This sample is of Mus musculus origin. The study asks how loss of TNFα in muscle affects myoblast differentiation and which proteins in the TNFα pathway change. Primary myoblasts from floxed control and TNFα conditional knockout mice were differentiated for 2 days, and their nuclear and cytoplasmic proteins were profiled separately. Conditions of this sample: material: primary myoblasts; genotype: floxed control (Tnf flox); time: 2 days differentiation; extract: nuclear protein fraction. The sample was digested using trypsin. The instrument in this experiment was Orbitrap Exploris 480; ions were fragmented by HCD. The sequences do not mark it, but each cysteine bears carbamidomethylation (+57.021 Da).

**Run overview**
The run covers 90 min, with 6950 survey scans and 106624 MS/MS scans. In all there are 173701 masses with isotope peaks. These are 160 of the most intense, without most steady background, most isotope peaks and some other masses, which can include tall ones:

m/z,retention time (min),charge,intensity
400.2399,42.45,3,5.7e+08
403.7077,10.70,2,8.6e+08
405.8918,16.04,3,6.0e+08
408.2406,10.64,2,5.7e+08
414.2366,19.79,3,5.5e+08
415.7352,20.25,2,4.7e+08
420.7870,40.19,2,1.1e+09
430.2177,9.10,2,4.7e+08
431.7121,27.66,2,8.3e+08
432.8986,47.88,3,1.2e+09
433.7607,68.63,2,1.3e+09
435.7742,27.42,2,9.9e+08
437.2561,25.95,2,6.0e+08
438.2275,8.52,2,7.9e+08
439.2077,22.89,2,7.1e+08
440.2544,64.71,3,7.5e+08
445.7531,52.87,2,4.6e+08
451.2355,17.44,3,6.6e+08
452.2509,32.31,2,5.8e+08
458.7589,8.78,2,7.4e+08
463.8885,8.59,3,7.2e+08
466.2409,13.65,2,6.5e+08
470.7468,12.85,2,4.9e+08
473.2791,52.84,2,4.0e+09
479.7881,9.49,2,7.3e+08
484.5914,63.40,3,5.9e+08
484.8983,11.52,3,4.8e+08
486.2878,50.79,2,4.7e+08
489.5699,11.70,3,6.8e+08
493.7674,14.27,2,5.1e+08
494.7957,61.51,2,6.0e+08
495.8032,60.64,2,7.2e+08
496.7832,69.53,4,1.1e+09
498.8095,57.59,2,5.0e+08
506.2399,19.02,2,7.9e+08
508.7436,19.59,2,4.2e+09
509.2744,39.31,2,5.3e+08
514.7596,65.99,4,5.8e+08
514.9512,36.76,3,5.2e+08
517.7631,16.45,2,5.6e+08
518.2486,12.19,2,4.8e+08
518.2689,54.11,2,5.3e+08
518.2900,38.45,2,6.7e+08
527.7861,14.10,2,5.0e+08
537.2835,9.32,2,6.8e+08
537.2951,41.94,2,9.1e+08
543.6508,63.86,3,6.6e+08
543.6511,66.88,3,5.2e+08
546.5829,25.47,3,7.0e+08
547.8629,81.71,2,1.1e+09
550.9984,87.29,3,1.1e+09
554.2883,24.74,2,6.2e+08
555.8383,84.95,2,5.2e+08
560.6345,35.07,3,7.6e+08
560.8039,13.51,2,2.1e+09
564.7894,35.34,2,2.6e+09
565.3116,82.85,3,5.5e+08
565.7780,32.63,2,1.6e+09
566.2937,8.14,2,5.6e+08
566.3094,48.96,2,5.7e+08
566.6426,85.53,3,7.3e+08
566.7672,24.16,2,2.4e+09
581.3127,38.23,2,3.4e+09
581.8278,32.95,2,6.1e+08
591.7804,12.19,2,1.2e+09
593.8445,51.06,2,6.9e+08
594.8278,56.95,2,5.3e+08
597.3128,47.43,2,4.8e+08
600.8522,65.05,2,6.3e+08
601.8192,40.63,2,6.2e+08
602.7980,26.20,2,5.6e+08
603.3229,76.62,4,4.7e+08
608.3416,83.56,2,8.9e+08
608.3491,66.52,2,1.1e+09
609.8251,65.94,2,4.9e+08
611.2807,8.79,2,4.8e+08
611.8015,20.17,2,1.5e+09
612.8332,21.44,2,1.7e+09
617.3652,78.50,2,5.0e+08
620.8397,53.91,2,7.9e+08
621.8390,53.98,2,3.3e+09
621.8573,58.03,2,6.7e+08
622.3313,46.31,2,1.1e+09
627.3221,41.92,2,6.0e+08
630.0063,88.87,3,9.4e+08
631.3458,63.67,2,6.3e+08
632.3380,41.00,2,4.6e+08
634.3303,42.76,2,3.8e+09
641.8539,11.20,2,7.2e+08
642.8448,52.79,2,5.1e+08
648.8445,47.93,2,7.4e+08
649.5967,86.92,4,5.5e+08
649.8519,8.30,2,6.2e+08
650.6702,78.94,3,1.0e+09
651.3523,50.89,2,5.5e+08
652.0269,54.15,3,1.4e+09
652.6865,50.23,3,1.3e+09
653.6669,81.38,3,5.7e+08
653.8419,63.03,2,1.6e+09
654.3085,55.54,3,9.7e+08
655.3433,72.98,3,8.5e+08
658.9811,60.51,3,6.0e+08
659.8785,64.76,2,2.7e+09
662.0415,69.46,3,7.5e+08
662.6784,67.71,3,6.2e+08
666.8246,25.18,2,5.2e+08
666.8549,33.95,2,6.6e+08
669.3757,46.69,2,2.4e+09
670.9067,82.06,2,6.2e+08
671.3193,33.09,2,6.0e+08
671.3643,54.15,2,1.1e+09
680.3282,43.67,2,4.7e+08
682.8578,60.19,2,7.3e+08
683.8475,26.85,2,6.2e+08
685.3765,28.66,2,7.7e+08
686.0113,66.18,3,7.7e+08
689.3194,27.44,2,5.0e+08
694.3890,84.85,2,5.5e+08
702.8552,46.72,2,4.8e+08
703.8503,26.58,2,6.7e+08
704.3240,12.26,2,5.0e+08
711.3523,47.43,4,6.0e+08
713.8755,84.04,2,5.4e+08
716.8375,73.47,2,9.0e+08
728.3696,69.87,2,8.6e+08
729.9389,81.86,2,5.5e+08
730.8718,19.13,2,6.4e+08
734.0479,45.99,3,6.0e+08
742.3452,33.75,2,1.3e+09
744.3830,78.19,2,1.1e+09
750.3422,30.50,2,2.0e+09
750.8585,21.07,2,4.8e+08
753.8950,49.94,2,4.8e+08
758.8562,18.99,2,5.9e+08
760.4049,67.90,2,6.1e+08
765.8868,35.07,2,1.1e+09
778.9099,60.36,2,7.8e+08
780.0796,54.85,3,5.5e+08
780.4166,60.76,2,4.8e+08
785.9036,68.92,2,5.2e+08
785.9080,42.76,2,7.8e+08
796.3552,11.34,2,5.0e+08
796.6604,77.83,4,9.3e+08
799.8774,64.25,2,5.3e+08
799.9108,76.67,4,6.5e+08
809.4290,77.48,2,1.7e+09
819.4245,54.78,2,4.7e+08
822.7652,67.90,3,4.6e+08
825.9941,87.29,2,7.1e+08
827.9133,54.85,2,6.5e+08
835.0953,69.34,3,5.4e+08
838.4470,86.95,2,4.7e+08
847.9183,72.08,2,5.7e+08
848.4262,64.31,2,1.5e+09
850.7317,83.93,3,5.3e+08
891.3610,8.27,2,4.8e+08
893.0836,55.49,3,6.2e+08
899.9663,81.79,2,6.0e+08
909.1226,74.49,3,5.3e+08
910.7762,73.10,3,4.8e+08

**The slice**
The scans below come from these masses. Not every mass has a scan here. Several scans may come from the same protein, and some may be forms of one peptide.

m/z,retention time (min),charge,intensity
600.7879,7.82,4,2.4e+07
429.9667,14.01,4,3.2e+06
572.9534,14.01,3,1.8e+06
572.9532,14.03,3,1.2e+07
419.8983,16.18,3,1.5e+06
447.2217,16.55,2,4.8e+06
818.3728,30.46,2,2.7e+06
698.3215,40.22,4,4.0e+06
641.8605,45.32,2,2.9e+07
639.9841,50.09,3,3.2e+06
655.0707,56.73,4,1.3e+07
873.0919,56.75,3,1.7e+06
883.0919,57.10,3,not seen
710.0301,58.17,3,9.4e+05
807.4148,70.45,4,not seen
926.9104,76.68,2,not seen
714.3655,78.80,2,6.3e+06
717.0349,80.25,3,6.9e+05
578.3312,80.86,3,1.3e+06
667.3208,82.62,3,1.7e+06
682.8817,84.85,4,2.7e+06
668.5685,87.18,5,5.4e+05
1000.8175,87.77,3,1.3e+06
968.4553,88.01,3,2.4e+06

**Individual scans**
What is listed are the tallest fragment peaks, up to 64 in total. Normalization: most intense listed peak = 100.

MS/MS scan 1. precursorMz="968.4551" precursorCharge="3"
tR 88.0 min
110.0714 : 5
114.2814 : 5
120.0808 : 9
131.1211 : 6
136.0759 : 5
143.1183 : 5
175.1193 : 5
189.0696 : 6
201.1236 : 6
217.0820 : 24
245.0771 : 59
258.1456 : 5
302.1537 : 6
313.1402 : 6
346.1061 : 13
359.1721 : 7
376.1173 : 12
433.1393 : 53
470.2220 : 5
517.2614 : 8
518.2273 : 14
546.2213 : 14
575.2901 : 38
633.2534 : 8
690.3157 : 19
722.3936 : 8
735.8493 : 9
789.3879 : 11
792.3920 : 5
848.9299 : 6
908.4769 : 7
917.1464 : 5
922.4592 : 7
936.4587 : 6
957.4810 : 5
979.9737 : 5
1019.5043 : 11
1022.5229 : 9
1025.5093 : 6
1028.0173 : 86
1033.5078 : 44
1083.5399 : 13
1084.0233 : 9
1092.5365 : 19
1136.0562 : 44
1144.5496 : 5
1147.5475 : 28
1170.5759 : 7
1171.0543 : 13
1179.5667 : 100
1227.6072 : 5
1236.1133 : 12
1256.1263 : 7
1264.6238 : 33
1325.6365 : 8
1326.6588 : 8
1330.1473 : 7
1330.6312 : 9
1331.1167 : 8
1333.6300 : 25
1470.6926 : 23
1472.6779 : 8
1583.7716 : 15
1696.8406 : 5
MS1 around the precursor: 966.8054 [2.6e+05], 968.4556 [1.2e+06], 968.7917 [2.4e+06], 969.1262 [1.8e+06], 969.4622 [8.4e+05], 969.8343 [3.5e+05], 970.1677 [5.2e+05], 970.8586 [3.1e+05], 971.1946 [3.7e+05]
Assignment: DEMGLSSEPNFILHWNPFVDGANTGR [0.99]
Source protein: Mitogen-activated protein kinase kinase kinase kinase 5 (Map4k5, Q8BPM2)
Fragment assignments: Imm-H 110.0714, Imm-F 120.0808, y1 175.1193, internal MG 189.0696, internal LS 201.1236, a2 217.0820, b2 245.0771, internal GLS 258.1456, internal MGL 302.1537, internal PNF 359.1721, b3 376.1173, b4 433.1393, y10++ 517.2614, a5 518.2273, b5 546.2213, y6 575.2901, b6 633.2534, y7 690.3157, y13++ 735.8493, y8 789.3879, y14++ 792.3920, y15++ 848.9299, y16++ 922.4592, y9 936.4587, y18-NH3++ 1019.5043, y18++ 1028.0173, y10 1033.5078, y19-H2O++ 1083.5399, y19-NH3++ 1084.0233, y19++ 1092.5365, y20++ 1136.0562, y11 1147.5475, y21-H2O++ 1170.5759, y21-NH3++ 1171.0543, y21++ 1179.5667, y22-NH3++ 1227.6072, y22++ 1236.1133, y23++ 1264.6238, y24++ 1330.1473, y12 1333.6300, y13 1470.6926, y14 1583.7716, y15 1696.8406

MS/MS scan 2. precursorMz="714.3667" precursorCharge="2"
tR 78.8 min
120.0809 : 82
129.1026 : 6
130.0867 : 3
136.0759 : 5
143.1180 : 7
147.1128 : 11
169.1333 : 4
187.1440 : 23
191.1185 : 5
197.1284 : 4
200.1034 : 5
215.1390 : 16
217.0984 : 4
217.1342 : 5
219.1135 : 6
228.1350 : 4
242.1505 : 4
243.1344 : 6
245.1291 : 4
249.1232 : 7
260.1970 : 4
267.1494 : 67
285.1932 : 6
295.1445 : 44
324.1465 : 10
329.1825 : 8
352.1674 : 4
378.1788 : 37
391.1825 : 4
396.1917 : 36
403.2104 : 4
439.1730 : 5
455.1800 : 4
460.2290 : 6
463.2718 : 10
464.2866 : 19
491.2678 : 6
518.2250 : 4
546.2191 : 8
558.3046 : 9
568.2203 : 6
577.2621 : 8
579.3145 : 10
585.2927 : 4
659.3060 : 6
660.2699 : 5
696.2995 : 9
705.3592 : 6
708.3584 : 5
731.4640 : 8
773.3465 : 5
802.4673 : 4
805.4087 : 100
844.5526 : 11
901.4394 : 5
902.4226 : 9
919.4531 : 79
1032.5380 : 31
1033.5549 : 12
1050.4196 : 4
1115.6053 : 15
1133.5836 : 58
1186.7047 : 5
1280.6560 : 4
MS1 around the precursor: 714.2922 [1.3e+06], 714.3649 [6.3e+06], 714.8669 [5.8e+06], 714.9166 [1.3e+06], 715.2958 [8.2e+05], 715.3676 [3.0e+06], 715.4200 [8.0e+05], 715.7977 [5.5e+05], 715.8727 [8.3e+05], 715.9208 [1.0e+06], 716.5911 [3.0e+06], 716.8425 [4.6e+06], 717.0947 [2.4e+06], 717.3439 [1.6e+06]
Assignment: FFTINPEDGFIK [0.99]
Source protein: Cadherin-11 (Cdh11, P55288)
Fragment assignments: Imm-F 120.0809, y1-H2O 129.1026, y1-NH3 130.0867, y1 147.1128, internal TI-CO 187.1440, internal TI-H2O 197.1284, internal TI 215.1390, internal IN 228.1350, internal FT 249.1232, y2 260.1970, a2 267.1494, b2 295.1445, internal TIN 329.1825, b3-H2O 378.1788, b3 396.1917, y7++ 403.2104, y8++ 460.2290, y4 464.2866, b4-H2O 491.2678, internal PEDGF 546.2191, y5 579.3145, internal PEDGFI 659.3060, precursor-H2O++ 705.3592, y6 708.3584, y7 805.4087, y8-H2O 901.4394, y8-NH3 902.4226, y8 919.4531, y9 1032.5380, y10 1133.5836, y11 1280.6560
Probable second peptide in the scan: LEDNLLVLTVATK, charge 2, m/z 714.92; its peaks: b2 243.1344, b5 585.2927, y7 731.4640, y8 844.5526, y11 1186.7047

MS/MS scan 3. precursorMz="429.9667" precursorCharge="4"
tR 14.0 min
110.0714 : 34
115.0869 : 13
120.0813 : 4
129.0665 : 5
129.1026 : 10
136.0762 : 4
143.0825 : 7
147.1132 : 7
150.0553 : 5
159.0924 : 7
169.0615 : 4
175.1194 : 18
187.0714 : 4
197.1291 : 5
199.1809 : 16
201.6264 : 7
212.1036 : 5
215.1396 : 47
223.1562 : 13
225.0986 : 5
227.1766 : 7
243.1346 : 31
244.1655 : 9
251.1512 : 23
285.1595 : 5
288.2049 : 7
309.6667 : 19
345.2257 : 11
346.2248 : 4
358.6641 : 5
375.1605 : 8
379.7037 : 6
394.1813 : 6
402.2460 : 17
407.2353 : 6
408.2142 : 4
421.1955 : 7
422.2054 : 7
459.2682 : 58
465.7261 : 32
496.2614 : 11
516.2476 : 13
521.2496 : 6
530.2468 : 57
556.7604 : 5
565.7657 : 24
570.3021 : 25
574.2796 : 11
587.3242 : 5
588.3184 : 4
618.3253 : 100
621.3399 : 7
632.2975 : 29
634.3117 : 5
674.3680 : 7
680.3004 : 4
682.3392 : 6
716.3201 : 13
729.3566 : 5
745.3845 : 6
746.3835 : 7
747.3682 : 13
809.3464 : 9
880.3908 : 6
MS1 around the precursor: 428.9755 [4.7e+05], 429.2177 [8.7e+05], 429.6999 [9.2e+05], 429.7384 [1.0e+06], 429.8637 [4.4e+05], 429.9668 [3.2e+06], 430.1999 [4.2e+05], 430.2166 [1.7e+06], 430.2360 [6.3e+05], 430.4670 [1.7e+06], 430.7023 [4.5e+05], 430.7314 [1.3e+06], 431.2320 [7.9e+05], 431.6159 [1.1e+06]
Assignment: HLLGAEHGDEAQGGGLR [0.99]
Source protein: WD repeat-containing protein 18 (Wdr18, Q4VBE8)
Fragment assignments: Imm-H 110.0714, internal GA 129.0665, y1 175.1194, internal LL-CO 199.1809, y4++ 201.6264, a2 223.1562, internal LL 227.1766, b2 251.1512, y2 288.2049, y3 345.2257, b3-H2O 346.2248, b7++ 379.7037, y4 402.2460, b8++ 408.2142, y5 459.2682, b9++ 465.7261, b10-H2O++ 521.2496, b10++ 530.2468, b11-H2O++ 556.7604, b11++ 565.7657, y6-NH3 570.3021, y6 587.3242, b6 621.3399

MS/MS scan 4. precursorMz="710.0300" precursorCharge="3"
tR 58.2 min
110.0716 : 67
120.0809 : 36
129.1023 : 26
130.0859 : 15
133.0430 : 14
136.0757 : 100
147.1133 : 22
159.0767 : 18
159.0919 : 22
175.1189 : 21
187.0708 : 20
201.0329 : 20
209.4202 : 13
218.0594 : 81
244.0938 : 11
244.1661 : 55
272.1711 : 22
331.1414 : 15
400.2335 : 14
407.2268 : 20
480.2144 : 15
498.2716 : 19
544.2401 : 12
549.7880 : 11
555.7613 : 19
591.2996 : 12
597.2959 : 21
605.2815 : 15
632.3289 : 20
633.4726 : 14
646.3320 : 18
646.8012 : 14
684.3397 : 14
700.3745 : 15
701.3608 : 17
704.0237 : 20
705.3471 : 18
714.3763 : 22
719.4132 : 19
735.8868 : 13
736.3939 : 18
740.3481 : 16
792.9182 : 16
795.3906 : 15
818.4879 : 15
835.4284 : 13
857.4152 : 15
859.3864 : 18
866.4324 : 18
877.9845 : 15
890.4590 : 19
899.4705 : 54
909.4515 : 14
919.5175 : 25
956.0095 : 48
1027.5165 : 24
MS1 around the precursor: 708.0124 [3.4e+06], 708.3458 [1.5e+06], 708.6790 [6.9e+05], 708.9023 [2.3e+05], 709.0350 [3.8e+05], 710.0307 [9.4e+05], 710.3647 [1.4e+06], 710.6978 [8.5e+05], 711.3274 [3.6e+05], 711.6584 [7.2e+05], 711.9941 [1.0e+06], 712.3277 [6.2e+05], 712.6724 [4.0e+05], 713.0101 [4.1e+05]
Assignment: GCLEQLHHYATVALQYPK [0.99]
Source protein: Serine/threonine-protein kinase SMG1 (Smg1, Q8BKX6)
Fragment assignments: Imm-H 110.0716, y1-H2O 129.1023, y1-NH3 130.0859, Imm-C(cam) 133.0430, Imm-Y 136.0757, y1 147.1133, b2 218.0594, y2 244.1661, b3 331.1414, y3 407.2268, b10++ 605.2815, b11-H2O++ 646.8012, precursor-H2O+++ 704.0237, b12++ 705.3471, y12++ 714.3763, y6 719.4132, y7 818.4879, y15-H2O++ 890.4590, y15++ 899.4705, y8 919.5175, y16++ 956.0095, y17-NH3++ 1027.5165

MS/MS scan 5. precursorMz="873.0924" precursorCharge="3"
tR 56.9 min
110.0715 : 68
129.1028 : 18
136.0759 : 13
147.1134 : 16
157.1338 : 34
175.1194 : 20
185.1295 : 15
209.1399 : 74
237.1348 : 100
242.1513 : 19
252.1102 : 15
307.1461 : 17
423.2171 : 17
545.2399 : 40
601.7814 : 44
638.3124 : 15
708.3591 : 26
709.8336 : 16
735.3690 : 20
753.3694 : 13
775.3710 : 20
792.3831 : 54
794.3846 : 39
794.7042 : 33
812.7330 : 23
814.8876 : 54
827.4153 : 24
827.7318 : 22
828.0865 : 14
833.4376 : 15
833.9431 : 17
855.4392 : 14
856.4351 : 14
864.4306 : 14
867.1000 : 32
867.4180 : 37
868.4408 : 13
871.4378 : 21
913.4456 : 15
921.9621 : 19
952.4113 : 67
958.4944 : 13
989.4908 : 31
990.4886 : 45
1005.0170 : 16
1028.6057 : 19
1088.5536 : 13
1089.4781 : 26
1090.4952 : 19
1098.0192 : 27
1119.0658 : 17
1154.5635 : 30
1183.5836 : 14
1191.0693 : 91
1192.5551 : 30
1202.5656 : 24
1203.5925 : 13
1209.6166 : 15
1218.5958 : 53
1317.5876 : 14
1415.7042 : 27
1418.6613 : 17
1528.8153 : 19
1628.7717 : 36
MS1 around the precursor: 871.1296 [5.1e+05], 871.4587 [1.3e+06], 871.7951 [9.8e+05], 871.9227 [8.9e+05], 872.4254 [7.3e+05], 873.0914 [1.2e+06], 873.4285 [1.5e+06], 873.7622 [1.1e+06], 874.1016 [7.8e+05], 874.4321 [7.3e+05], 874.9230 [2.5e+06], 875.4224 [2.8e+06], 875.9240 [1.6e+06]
Assignment: HVWSQHTLPITDLHCGFGGPMAR [0.99]
Source protein: WD repeat-containing protein 18 (Wdr18, Q4VBE8)
Fragment assignments: Imm-H 110.0715, y1 175.1194, a2 209.1399, b2 237.1348, b3 423.2171, y10++ 545.2399, y11++ 601.7814, b5 638.3124, b12++ 708.3591, y7 735.3690, b6 775.3710, y8 792.3831, y21+++ 794.3846, y15++ 814.8876, b14++ 833.4376, b14++ 13C 833.9431, precursor-H2O+++ 867.1000, precursor-NH3+++ 867.4180, y16++ 871.4378, b15++ 913.4456, y17++ 921.9621, y9 952.4113, b8 989.4908, y18++ 990.4886, y10 1089.4781, y20++ 1098.0192, y21++ 1191.0693, y11 1202.5656, y12 1317.5876, b12 1415.7042, b13 1528.8153, y15 1628.7717

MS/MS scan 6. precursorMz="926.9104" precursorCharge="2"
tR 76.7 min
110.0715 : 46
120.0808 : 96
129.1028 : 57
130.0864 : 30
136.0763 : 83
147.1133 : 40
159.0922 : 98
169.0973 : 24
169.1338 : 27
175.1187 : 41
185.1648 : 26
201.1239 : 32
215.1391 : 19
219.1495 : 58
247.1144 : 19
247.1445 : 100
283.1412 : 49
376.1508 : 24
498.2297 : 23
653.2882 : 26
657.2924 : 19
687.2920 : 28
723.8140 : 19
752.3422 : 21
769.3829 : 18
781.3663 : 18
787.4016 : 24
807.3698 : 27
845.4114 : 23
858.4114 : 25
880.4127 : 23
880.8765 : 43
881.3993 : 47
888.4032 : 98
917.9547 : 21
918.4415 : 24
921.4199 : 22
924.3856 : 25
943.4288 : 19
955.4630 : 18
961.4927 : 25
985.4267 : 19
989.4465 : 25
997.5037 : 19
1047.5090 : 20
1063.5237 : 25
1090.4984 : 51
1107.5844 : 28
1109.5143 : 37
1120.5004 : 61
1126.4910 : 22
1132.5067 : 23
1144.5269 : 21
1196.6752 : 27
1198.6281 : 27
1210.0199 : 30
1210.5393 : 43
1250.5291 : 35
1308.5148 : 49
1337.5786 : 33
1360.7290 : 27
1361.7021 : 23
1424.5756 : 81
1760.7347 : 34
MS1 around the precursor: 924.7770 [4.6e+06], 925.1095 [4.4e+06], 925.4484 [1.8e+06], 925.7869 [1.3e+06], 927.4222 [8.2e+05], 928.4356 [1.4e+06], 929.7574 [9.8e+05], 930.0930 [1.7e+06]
Assignment: ELWSSCTTPDEWWR [0.90]
Source protein: Serine/threonine-protein kinase SMG1 (Smg1, Q8BKX6)
Fragment assignments: Imm-W 159.0922, y1 175.1187, a2 215.1391, b4-H2O 498.2297, y6 888.4032, y7 989.4465, y8 1090.4984, y9 1250.5291, y10 1337.5786, y11 1424.5756

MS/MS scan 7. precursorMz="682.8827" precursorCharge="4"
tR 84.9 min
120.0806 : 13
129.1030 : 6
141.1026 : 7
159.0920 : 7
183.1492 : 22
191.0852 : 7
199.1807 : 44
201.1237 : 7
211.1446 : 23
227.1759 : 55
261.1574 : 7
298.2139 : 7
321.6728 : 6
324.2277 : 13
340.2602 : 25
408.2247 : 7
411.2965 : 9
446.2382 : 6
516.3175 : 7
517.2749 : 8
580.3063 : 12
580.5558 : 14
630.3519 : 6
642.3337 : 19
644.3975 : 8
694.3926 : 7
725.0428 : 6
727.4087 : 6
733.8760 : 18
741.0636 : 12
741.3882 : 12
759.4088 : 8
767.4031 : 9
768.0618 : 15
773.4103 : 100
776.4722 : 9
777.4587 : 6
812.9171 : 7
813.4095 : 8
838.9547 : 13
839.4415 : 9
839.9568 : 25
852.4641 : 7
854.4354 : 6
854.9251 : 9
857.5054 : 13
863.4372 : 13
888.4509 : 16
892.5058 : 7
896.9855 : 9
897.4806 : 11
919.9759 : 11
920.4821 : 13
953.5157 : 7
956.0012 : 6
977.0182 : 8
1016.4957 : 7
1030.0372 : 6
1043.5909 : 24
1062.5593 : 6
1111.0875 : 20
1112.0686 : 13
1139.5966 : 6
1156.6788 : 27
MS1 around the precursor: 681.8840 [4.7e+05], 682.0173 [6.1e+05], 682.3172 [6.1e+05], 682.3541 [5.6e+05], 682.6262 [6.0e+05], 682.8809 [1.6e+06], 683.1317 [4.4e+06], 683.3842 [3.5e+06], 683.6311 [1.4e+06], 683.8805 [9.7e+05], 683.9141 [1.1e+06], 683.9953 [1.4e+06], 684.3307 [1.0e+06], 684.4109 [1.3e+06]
Assignment: IILAPPSMLNPEFRPSLPLPHFNK [0.99]
Source protein: WD repeat-containing protein 18 (Wdr18, Q4VBE8)
Fragment assignments: Imm-F 120.0806, y1-H2O 129.1030, internal LP-CO 183.1492, a2 199.1807, internal SL 201.1237, internal LP 211.1446, b2 227.1759, y2 261.1574, internal ILA 298.2139, y5++ 321.6728, internal LPL 324.2277, b3 340.2602, y3 408.2247, b4 411.2965, y5 642.3337, y19+++ 741.0636, y20+++ 773.4103, b15++ 838.9547, y14++ 839.9568, y7 852.4641, y15++ 896.9855, y15++ 13C 897.4806, y16++ 953.5157, y18++ 1062.5593, y19++ 1111.0875

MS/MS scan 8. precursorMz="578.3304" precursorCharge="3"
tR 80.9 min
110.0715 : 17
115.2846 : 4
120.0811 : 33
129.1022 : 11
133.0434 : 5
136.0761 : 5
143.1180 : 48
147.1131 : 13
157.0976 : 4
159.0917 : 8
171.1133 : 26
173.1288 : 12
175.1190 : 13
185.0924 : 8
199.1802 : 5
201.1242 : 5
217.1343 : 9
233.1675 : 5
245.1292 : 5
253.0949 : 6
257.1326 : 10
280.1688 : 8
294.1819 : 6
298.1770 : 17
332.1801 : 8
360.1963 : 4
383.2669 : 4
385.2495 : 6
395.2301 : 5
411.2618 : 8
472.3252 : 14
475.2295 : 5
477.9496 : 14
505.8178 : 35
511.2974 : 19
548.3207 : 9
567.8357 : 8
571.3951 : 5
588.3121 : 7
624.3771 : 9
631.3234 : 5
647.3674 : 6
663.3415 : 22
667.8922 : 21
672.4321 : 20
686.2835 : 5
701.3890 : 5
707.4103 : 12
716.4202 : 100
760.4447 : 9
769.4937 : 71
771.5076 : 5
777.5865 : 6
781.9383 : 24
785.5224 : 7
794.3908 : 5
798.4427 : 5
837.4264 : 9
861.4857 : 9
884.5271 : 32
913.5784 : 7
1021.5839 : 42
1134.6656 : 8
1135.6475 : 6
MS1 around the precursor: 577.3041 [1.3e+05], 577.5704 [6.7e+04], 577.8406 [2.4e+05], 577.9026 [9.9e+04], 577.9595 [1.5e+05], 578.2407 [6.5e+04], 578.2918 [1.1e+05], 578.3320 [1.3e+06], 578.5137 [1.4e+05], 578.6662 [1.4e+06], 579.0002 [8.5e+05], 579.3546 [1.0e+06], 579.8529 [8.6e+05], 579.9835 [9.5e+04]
Assignment: GLMPSLLHDPTVLLAR [0.99]
Source protein: AP-5 complex subunit beta-1 (Ap5b1, Q3TAP4)
Fragment assignments: Imm-H 110.0715, a2 143.1180, internal PS-CO 157.0976, b2 171.1133, internal SL-CO 173.1288, y1 175.1190, internal PS 185.0924, internal SL 201.1242, internal HD 253.0949, internal PSL 298.1770, y7++ 385.2495, internal PSLL 411.2618, y4 472.3252, y13+++ 477.9496, y9++ 511.2974, internal PSLLH 548.3207, y10++ 567.8357, y5 571.3951, y11++ 624.3771, y12++ 667.8922, y6 672.4321, y13-H2O++ 707.4103, y13++ 716.4202, y7 769.4937, y14++ 781.9383, y8 884.5271, y9 1021.5839, y10 1134.6656

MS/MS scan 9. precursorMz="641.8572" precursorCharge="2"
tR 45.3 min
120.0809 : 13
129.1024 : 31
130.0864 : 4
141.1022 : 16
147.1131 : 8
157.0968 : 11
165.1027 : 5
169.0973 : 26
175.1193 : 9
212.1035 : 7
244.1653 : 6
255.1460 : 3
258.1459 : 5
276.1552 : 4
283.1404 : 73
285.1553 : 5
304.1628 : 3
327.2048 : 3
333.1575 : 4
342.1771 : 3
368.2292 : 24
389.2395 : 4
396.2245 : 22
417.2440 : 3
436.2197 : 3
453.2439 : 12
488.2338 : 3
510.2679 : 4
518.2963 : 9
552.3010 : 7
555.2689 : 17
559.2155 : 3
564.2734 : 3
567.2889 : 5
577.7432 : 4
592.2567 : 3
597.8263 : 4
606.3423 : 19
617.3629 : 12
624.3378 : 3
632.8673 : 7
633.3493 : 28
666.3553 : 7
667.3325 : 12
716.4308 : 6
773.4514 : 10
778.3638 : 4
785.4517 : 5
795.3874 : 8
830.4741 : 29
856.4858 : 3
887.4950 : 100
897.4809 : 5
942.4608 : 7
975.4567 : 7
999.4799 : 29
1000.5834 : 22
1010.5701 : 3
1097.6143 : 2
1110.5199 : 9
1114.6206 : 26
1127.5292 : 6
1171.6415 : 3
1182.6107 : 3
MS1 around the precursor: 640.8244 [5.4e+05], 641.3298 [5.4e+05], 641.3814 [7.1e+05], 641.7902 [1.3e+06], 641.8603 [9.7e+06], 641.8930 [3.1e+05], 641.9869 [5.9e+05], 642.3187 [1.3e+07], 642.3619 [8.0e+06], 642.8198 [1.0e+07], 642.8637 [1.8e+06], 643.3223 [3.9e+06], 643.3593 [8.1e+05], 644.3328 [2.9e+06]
Assignment: GQPLSRPFPQR [0.30]
Source protein: Asialoglycoprotein receptor 2 (Asgr2, P24721), if the peptide is right
Fragment assignments: Imm-F 120.0809, y1 175.1193, a3 255.1460, b3 283.1404, a4 368.2292, b4 396.2245, precursor-NH3++ 633.3493, y7 887.4950, y8 1000.5834, y9 1097.6143
Probable second peptide in the scan: GVQGFQDYIEK, charge 2, m/z 642.32; its peaks: y1 147.1131, b2 157.0968, y2 276.1552, b3 285.1553, b4 342.1771, y3 389.2395, y4 552.3010, y5 667.3325, y6 795.3874, y7 942.4608, y8 999.4799

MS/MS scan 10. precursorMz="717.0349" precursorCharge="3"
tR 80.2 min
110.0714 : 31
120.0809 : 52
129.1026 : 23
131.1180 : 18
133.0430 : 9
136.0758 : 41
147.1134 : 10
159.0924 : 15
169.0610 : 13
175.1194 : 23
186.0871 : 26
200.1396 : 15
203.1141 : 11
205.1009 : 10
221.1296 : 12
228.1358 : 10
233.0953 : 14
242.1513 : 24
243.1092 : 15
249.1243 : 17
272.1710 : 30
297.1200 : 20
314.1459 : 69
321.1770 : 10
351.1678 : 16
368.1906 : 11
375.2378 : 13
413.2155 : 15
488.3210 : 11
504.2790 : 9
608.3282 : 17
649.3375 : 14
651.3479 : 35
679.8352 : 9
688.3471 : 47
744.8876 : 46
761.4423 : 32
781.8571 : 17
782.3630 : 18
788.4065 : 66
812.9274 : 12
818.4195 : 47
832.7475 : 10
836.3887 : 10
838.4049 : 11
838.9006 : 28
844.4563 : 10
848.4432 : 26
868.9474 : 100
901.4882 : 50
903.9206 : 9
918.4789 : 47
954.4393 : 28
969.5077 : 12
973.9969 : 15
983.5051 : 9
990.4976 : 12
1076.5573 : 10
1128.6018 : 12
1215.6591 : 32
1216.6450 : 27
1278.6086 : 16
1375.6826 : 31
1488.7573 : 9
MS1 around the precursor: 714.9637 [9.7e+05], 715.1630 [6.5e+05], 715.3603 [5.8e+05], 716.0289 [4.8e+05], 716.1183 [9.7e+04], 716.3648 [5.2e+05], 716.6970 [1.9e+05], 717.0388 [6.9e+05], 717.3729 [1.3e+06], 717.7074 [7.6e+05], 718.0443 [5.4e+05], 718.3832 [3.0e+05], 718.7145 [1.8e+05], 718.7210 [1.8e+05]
Assignment: ANQVTFLCSNIIHFESLR [0.99]
Source protein: Serine/threonine-protein kinase SMG1 (Smg1, Q8BKX6)
Fragment assignments: Imm-H 110.0714, Imm-F 120.0809, Imm-C(cam) 133.0430, b2-NH3 169.0610, y1 175.1194, b2 186.0871, internal QV-CO 200.1396, internal TF-CO 221.1296, internal QV 228.1358, internal NQ 243.1092, internal TF 249.1243, b3-NH3 297.1200, b3 314.1459, y3 375.2378, b4 413.2155, y4 504.2790, y10++ 608.3282, y5 651.3479, y11-NH3++ 679.8352, y11++ 688.3471, y12++ 744.8876, y6 788.4065, y13++ 818.4195, y14++ 868.9474, y7 901.4882, y15++ 918.4789, y16-NH3++ 973.9969, y10 1215.6591, y11 1375.6826, y12 1488.7573

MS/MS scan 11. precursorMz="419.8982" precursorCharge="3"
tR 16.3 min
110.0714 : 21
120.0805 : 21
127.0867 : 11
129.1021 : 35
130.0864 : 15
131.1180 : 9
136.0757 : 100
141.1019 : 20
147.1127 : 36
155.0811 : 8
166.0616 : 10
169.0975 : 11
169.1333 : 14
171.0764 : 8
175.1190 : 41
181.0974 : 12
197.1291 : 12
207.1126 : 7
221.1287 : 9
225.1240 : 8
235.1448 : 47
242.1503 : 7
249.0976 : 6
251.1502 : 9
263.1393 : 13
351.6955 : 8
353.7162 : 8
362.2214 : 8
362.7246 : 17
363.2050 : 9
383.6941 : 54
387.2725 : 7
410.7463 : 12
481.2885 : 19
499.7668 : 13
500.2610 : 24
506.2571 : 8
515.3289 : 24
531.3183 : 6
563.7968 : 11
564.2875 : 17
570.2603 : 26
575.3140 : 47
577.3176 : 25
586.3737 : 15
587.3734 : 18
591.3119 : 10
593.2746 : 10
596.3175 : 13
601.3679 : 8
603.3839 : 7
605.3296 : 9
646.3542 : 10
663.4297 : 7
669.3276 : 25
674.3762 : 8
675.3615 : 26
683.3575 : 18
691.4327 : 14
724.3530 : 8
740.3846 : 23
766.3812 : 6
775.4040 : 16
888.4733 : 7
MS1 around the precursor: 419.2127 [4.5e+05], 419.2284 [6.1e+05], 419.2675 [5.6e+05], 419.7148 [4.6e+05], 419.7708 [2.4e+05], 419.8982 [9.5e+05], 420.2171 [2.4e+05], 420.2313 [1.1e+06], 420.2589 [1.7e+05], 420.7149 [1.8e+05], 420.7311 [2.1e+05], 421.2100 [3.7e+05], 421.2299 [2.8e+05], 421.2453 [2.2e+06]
Assignment: IQQLEDEVKR [0.90]
Source protein: Serine/threonine-protein kinase SMG1 (Smg1, Q8BKX6)
Fragment assignments: y1 175.1190, b2-NH3 225.1240, b2 242.1503, y8-H2O++ 499.7668, y8-NH3++ 500.2610, y4 531.3183, y9-H2O++ 563.7968, y9-NH3++ 564.2875, y5 646.3542, y6 775.4040, y7 888.4733

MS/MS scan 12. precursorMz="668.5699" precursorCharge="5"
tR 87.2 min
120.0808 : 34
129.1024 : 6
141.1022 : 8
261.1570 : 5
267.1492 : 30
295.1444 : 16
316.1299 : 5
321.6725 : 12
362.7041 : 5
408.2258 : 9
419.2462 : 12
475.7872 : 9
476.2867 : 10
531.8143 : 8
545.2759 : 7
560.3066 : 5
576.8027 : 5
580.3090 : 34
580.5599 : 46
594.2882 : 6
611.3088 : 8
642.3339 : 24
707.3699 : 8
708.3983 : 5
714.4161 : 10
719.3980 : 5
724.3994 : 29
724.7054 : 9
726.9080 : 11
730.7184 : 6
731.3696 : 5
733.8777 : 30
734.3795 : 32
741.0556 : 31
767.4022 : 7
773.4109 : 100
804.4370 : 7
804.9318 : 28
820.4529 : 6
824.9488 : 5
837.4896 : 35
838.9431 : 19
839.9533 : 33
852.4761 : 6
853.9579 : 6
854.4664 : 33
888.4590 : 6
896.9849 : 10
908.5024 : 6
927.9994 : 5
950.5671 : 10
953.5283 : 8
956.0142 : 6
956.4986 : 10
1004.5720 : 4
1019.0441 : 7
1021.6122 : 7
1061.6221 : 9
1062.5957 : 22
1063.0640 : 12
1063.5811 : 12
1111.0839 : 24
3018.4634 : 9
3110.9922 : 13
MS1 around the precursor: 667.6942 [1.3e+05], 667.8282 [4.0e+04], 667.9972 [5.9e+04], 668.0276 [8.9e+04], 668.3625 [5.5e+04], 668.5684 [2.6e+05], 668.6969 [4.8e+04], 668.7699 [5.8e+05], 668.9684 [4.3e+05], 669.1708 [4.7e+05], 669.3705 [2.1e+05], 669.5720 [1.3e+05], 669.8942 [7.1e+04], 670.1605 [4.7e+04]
Against scan 7, the neutral mass is about 610.31 Da heavier. Shared peaks include scan 7's y5++, y7, y14++, y15++, y16++, y19++, y19+++ and y20+++. Moved by the same mass: scan 7's b2 to 837.4896 (b9 here), b3 to 950.5671 (b10 here), b4 to 1021.6122 (b11 here).
Assignment: GPVTNAAIILAPPSMLNPEFRPSLPLPHFNK [0.98]
Source protein: WD repeat-containing protein 18 (Wdr18, Q4VBE8)
Fragment assignments: Imm-F 120.0808, y1-H2O 129.1024, y2 261.1570, y5++ 321.6725, y3 408.2258, y4 545.2759, y14+++ 560.3066, b7-NH3 594.2882, b7 611.3088, y5 642.3339, b8-NH3 707.3699, b8 724.3994, y12++ 726.9080, y19+++ 741.0556, y20+++ 773.4109, b9-NH3 820.4529, b9 837.4896, y14++ 839.9533, y7 852.4761, y15-NH3++ 888.4590, y15++ 896.9849, b10 950.5671, y16++ 953.5283, b11-NH3 1004.5720, y17++ 1019.0441, b11 1021.6122, y19++ 1111.0839

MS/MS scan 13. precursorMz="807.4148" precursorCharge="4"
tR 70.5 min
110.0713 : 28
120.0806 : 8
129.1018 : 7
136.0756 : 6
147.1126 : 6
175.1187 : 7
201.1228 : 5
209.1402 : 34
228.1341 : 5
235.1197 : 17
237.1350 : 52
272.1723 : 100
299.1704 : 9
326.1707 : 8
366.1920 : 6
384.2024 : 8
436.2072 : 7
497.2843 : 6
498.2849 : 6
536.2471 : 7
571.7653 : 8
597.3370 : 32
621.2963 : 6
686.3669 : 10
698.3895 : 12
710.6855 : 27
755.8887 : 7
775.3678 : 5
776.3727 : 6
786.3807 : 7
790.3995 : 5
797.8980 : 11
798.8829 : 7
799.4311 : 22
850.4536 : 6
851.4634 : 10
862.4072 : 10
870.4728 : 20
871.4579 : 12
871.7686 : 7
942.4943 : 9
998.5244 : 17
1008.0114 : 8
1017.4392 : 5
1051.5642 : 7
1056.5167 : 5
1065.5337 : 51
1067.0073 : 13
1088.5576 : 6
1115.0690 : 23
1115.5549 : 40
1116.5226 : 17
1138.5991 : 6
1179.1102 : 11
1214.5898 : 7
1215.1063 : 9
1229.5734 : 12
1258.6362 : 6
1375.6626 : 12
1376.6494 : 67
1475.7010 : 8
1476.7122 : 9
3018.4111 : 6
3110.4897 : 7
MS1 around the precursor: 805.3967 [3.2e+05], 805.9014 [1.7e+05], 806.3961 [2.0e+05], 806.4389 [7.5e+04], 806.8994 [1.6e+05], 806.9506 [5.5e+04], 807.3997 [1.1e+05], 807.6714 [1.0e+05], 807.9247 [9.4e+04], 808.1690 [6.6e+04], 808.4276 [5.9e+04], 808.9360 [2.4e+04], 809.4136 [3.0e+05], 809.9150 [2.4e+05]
Assignment: PHSPVHSEAEAVLRPLYMDVQATTPLDPR [0.99]
Source protein: Cysteine desulfurase (Nfs1, Q9Z1J3)
Fragment assignments: Imm-H 110.0713, Imm-Y 136.0756, y1 175.1187, internal VH-CO 209.1402, internal VQ 228.1341, b2 235.1197, internal VH 237.1350, y2 272.1723, y5++ 299.1704, internal PLD 326.1707, b8++ 436.2072, b10++ 536.2471, b11++ 571.7653, y5 597.3370, b12++ 621.2963, y6 698.3895, b19+++ 710.6855, b14++ 755.8887, y7 799.4311, y8 870.4728, b17++ 942.4943, y9 998.5244, b18++ 1008.0114, b19-H2O++ 1056.5167, b19++ 1065.5337, b20++ 1115.0690, b21++ 1179.1102, b22++ 1214.5898

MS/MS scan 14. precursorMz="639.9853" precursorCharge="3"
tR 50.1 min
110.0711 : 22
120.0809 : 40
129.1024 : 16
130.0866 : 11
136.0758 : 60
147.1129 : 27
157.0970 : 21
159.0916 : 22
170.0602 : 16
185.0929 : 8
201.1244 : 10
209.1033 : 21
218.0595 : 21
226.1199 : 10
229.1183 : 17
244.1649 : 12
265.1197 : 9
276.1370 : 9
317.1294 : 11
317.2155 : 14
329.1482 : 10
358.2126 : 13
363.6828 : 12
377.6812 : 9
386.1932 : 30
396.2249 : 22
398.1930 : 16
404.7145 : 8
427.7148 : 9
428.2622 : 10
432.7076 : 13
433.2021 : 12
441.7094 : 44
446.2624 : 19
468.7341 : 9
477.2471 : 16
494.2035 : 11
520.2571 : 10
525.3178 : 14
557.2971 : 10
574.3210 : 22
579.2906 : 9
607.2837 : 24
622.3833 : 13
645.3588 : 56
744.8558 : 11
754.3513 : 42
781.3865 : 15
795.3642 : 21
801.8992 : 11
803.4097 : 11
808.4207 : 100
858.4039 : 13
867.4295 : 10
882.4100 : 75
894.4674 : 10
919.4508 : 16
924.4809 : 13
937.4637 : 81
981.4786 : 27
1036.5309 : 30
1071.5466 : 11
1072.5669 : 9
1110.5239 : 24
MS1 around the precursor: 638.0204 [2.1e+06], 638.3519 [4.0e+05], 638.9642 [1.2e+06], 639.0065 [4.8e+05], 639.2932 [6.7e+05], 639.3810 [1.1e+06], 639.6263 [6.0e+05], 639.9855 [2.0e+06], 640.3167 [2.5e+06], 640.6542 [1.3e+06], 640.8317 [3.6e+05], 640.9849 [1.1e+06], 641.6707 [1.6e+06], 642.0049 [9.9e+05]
Assignment: TVRYFNAEEGTFLSQR [0.75]
Source protein: WD repeat-containing protein 74 (Wdr74, Q8VCG3), if the peptide is right
Fragment assignments: Imm-F 120.0809, Imm-Y 136.0758, b2 201.1244, y7++ 404.7145, b6 781.3865, y7 808.4207, y8-H2O 919.4508, y8 937.4637, b8 981.4786, b9 1110.5239

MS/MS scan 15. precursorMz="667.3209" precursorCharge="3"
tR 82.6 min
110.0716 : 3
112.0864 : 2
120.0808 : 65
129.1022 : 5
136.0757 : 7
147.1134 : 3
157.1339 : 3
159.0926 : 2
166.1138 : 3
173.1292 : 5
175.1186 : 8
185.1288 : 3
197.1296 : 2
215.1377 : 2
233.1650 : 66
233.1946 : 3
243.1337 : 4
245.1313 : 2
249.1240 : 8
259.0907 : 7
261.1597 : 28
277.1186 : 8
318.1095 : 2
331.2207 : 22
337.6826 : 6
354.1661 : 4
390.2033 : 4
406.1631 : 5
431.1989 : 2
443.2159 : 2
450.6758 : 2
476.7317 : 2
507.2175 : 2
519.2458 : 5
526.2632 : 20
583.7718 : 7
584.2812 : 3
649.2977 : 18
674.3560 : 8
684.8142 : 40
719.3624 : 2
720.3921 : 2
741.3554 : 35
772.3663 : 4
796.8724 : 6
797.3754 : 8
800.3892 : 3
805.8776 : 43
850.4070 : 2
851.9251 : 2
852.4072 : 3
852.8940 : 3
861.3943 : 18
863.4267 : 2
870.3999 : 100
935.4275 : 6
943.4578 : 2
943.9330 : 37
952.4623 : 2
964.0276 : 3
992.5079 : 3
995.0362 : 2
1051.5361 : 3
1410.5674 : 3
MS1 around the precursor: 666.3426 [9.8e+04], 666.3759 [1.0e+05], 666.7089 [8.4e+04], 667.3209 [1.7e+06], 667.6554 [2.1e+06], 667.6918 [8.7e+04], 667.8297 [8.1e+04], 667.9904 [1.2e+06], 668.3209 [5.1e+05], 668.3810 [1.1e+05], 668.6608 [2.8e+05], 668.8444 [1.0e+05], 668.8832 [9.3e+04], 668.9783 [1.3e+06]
Assignment: LFEELAMDVYDEVDRR [0.99]
Source protein: ARF GTPase-activating protein GIT1 (Git1, Q68FF6) (or a close relative)
Fragment assignments: Imm-R-NH3 112.0864, Imm-F 120.0808, Imm-Y 136.0757, internal LA-CO 157.1339, y2++ 166.1138, y1 175.1186, internal LA 185.1288, internal EL-CO 215.1377, a2 233.1650, internal EL 243.1337, internal FE-CO 249.1240, internal EE 259.0907, b2 261.1597, internal FE 277.1186, internal AMD 318.1095, y2 331.2207, y5++ 337.6826, b3 390.2033, internal FEE 406.1631, internal LAMD 431.1989, internal EELA 443.2159, y7++ 476.7317, b4 519.2458, y8++ 526.2632, y9++ 583.7718, y10++ 649.2977, y5 674.3560, y11++ 684.8142, y12++ 741.3554, y6-NH3 772.3663, y13-H2O++ 796.8724, y13-H2O++ 13C 797.3754, y13++ 805.8776, y14-H2O++ 861.3943, y14++ 870.3999, y7-NH3 935.4275, y15++ 943.9330

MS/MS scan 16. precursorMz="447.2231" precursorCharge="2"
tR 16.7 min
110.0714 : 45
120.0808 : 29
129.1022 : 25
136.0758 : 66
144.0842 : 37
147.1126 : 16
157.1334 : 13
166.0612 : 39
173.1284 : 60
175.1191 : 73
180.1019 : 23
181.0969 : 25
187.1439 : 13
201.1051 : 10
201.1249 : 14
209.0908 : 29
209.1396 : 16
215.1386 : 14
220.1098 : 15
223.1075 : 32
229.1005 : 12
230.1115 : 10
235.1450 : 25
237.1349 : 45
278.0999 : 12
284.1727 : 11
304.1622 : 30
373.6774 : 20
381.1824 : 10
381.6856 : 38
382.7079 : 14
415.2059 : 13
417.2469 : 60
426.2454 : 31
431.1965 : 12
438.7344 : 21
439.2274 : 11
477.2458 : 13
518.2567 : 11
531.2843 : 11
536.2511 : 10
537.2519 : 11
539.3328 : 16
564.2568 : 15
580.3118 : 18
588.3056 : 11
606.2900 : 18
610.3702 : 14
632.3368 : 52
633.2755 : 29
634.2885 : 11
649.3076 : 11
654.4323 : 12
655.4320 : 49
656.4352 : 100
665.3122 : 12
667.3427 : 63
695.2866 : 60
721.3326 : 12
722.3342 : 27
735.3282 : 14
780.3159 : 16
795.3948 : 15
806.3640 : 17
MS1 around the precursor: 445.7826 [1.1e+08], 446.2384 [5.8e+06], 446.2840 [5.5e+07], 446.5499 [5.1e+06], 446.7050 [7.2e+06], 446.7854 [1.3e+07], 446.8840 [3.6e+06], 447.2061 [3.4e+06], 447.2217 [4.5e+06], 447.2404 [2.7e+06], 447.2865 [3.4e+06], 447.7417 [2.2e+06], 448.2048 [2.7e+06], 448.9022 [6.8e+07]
Assignment: EPSYLER [0.99]
Source protein: WD repeat-containing protein 18 (Wdr18, Q4VBE8)
Fragment assignments: Imm-Y 136.0758, y1 175.1191, b2-H2O 209.0908, y2 304.1622, y3 417.2469, y4 580.3118, y5 667.3427

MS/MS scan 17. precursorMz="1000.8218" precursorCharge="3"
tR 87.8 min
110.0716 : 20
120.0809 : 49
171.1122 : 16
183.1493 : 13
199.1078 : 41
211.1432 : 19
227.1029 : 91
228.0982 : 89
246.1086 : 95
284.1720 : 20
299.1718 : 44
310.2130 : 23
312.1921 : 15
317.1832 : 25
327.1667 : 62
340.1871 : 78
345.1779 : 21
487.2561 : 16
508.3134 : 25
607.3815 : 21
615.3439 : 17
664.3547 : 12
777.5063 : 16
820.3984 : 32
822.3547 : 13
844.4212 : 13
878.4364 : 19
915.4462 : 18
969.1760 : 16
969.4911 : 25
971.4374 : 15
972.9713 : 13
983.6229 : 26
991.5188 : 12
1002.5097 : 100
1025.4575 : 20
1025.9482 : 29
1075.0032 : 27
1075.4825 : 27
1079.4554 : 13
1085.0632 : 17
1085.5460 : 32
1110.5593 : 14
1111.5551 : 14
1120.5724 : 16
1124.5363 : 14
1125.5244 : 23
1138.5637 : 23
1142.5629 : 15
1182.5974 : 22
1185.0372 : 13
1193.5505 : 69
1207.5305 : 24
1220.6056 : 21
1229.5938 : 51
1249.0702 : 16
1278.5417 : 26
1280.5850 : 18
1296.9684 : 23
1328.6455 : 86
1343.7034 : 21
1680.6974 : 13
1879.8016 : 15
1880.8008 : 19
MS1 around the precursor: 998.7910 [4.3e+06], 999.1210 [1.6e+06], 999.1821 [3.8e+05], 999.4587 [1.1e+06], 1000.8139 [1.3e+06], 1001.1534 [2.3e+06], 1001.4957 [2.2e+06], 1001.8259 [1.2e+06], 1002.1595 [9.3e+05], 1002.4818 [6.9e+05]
Assignment: SGTVPTPLVVGLGAACELAQQEMEYDHK [0.90]
Source protein: Cysteine desulfurase (Nfs1, Q9Z1J3)
Fragment assignments: Imm-H 110.0716, b3-H2O 228.0982, b3 246.1086, y2 284.1720, internal GLGA 299.1718, internal PLV 310.2130, internal TPL 312.1921, a4 317.1832, b4-H2O 327.1667, b4 345.1779, internal PTPLV 508.3134, internal PTPLVV 607.3815, y6 822.3547, y18++ 1025.4575, y19++ 1075.0032, y8 1079.4554, y20++ 1124.5363, y22-H2O++ 1220.6056, y22++ 1229.5938, y10 1278.5417, y24++ 1328.6455, y13 1680.6974, y16 1879.8016, y16 13C 1880.8008

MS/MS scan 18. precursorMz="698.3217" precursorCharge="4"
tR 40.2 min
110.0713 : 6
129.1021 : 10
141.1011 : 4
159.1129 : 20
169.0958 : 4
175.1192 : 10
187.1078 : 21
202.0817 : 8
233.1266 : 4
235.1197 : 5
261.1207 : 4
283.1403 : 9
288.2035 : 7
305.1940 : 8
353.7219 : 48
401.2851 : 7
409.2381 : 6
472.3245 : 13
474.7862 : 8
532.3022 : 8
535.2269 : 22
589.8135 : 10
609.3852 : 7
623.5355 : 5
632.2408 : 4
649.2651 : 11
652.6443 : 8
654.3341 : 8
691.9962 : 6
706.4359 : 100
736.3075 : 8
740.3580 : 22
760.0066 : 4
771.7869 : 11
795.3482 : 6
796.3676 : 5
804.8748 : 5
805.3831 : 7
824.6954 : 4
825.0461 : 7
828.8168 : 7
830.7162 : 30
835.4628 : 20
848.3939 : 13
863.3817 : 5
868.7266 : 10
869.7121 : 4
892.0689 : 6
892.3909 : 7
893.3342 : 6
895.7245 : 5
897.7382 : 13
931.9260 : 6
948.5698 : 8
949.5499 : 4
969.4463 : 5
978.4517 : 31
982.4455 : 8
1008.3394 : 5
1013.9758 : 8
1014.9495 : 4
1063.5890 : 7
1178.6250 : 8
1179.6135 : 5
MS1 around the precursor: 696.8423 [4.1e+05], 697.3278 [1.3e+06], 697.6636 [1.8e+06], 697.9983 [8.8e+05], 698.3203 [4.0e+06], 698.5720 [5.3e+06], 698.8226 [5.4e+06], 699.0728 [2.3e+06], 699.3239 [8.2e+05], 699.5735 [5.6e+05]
Assignment: VSNPDNHAPYSEGDEDDLEPHAIIR [0.99]
Source protein: Mitogen-activated protein kinase kinase kinase kinase 5 (Map4k5, Q8BPM2)
Fragment assignments: Imm-H 110.0713, a2 159.1129, b2-H2O 169.0958, y1 175.1192, b2 187.1078, internal SN 202.0817, internal PH 235.1197, b3-H2O 283.1403, y2 288.2035, y5++ 305.1940, y6++ 353.7219, y3 401.2851, y7-H2O++ 409.2381, y4 472.3245, y8++ 474.7862, y9++ 532.3022, internal PDNHA 535.2269, y10++ 589.8135, y5 609.3852, y17+++ 652.6443, y11++ 654.3341, y6 706.4359, y13++ 740.3580, y14-NH3++ 796.3676, y14++ 804.8748, y14++ 13C 805.3831, y22+++ 830.7162, y15++ 848.3939, y23+++ 868.7266, y24+++ 897.7382, y8 948.5698, y17-H2O++ 969.4463, y17++ 978.4517, y18++ 1013.9758, y9 1063.5890, y10 1178.6250

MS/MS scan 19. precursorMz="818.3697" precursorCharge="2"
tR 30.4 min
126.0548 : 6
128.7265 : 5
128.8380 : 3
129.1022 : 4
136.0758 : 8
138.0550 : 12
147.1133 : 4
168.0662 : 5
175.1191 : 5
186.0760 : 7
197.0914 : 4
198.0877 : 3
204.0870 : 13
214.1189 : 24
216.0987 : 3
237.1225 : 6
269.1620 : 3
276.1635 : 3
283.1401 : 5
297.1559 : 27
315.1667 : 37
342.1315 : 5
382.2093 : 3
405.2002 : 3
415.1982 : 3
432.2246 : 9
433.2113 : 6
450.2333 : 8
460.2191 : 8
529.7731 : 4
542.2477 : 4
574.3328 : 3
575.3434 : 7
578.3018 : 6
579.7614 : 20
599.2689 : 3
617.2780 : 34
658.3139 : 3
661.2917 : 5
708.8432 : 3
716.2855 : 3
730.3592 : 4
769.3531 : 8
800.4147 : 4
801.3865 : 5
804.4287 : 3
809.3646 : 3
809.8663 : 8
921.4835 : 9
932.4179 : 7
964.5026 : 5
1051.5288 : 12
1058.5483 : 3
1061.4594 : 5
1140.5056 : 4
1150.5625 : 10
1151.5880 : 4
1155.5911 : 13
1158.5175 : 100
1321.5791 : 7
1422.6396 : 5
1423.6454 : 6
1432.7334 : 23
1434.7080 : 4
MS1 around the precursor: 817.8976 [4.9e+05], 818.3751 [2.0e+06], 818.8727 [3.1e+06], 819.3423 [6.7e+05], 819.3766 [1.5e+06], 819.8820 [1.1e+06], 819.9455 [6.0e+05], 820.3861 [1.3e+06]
Assignment: VNTYPEDSLPDEEK [0.90]
Source protein: Mitogen-activated protein kinase kinase kinase kinase 5 (Map4k5, Q8BPM2)
Fragment assignments: y1-H2O 129.1022, Imm-Y 136.0758, y1 147.1133, b2-NH3 197.0914, internal NT-H2O 198.0877, b2 214.1189, internal NT 216.0987, b3-H2O 297.1559, b3 315.1667, internal PED 342.1315, y3 405.2002, b4-H2O 460.2191, internal PEDSL 542.2477, y10++ 579.7614, y5-H2O 599.2689, y5 617.2780, y11++ 661.2917, y6 730.3592, precursor-H2O++ 809.3646, precursor-NH3++ 809.8663, y8 932.4179, y9 1061.4594, y10-H2O 1140.5056, y10 1158.5175, y11 1321.5791, y12 1422.6396, y12 13C 1423.6454

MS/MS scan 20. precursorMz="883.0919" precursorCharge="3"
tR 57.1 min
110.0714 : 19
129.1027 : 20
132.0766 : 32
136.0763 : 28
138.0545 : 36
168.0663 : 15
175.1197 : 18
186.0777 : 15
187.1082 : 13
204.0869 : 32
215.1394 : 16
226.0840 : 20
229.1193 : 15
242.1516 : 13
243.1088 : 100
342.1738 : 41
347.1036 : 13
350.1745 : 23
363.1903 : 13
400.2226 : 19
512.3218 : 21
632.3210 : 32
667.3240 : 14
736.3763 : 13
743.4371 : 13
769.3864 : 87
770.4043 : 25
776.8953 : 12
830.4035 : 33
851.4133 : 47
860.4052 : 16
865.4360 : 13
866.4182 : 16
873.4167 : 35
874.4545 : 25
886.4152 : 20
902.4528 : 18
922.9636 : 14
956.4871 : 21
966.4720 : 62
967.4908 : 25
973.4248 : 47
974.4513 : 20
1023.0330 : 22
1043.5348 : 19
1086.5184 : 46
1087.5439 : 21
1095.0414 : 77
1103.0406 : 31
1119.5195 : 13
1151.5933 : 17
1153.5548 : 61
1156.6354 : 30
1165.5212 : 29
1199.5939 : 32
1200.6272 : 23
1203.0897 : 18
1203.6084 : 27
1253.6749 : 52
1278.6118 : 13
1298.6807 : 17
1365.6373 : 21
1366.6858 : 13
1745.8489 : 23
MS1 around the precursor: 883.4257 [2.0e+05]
Assignment: NQVTCLSVSTDGSVLLSGSHDESVR [0.99]
Source protein: WD repeat-containing protein 18 (Wdr18, Q4VBE8)
Fragment assignments: Imm-H 110.0714, y1 175.1197, b2-NH3 226.0840, b2 243.1088, b3 342.1738, y17++ 873.4167, a8 874.4545, y8 886.4152, b8 902.4528, y18++ 922.9636, y19++ 966.4720, y9 973.4248, y10 1086.5184, y21++ 1103.0406, y22++ 1153.5548, y11 1199.5939, y23++ 1203.0897, y12 1298.6807, y17 1745.8489

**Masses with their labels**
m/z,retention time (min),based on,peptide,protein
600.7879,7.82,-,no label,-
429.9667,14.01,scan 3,HLLGAEHGDEAQGGGLR,Wdr18
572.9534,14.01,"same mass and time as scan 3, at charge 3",HLLGAEHGDEAQGGGLR,Wdr18
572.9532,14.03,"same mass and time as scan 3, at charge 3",HLLGAEHGDEAQGGGLR,Wdr18
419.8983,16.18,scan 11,IQQLEDEVKR,Smg1
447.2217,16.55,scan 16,EPSYLER,Wdr18
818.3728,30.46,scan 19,VNTYPEDSLPDEEK,Map4k5
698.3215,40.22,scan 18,VSNPDNHAPYSEGDEDDLEPHAIIR,Map4k5
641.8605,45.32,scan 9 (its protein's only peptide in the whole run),GQPLSRPFPQR (only a guess),"Asgr2, if the peptide is right (rests on one peptide)"
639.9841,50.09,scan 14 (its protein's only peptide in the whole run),TVRYFNAEEGTFLSQR (uncertain),"Wdr74, if the peptide is right (rests on one peptide)"
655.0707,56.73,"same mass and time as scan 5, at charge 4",HVWSQHTLPITDLHCGFGGPMAR,Wdr18
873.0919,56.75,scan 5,HVWSQHTLPITDLHCGFGGPMAR,Wdr18
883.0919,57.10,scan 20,NQVTCLSVSTDGSVLLSGSHDESVR,Wdr18
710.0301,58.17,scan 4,GCLEQLHHYATVALQYPK,Smg1
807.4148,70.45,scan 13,PHSPVHSEAEAVLRPLYMDVQATTPLDPR,Nfs1
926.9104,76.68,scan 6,ELWSSCTTPDEWWR,Smg1
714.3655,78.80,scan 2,FFTINPEDGFIK,Cdh11
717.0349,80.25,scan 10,ANQVTFLCSNIIHFESLR,Smg1
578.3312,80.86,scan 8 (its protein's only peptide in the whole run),GLMPSLLHDPTVLLAR,Ap5b1 (rests on one peptide)
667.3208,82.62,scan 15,LFEELAMDVYDEVDRR,Git1 (or a close relative)
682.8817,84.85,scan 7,IILAPPSMLNPEFRPSLPLPHFNK,Wdr18
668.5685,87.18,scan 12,GPVTNAAIILAPPSMLNPEFRPSLPLPHFNK,Wdr18
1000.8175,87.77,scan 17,SGTVPTPLVVGLGAACELAQQEMEYDHK,Nfs1
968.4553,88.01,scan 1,DEMGLSSEPNFILHWNPFVDGANTGR,Map4k5

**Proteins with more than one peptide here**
- Scans 1, 18 and 19: 3 peptides of Mitogen-activated protein kinase kinase kinase kinase 5 (Map4k5, Q8BPM2). These scans cover residues 294-318, 356-381 and 398-411 of its 847 residues.
- Scans 3, 5, 7, 12, 16 and 20: 6 peptides of WD repeat-containing protein 18 (Wdr18, Q4VBE8). These scans cover residues 166-188, 270-294, 311-358 and 369-375 of its 431 residues.
- Scans 4, 6, 10 and 11: 4 peptides of Serine/threonine-protein kinase SMG1 (Smg1, Q8BKX6). These scans cover residues 1979-1988, 2297-2310, 2634-2651 and 3293-3310 of its 3658 residues.
- Scans 13 and 17: 2 peptides of Cysteine desulfurase (Nfs1, Q9Z1J3). These scans cover residues 46-74 and 295-322 of its 459 residues.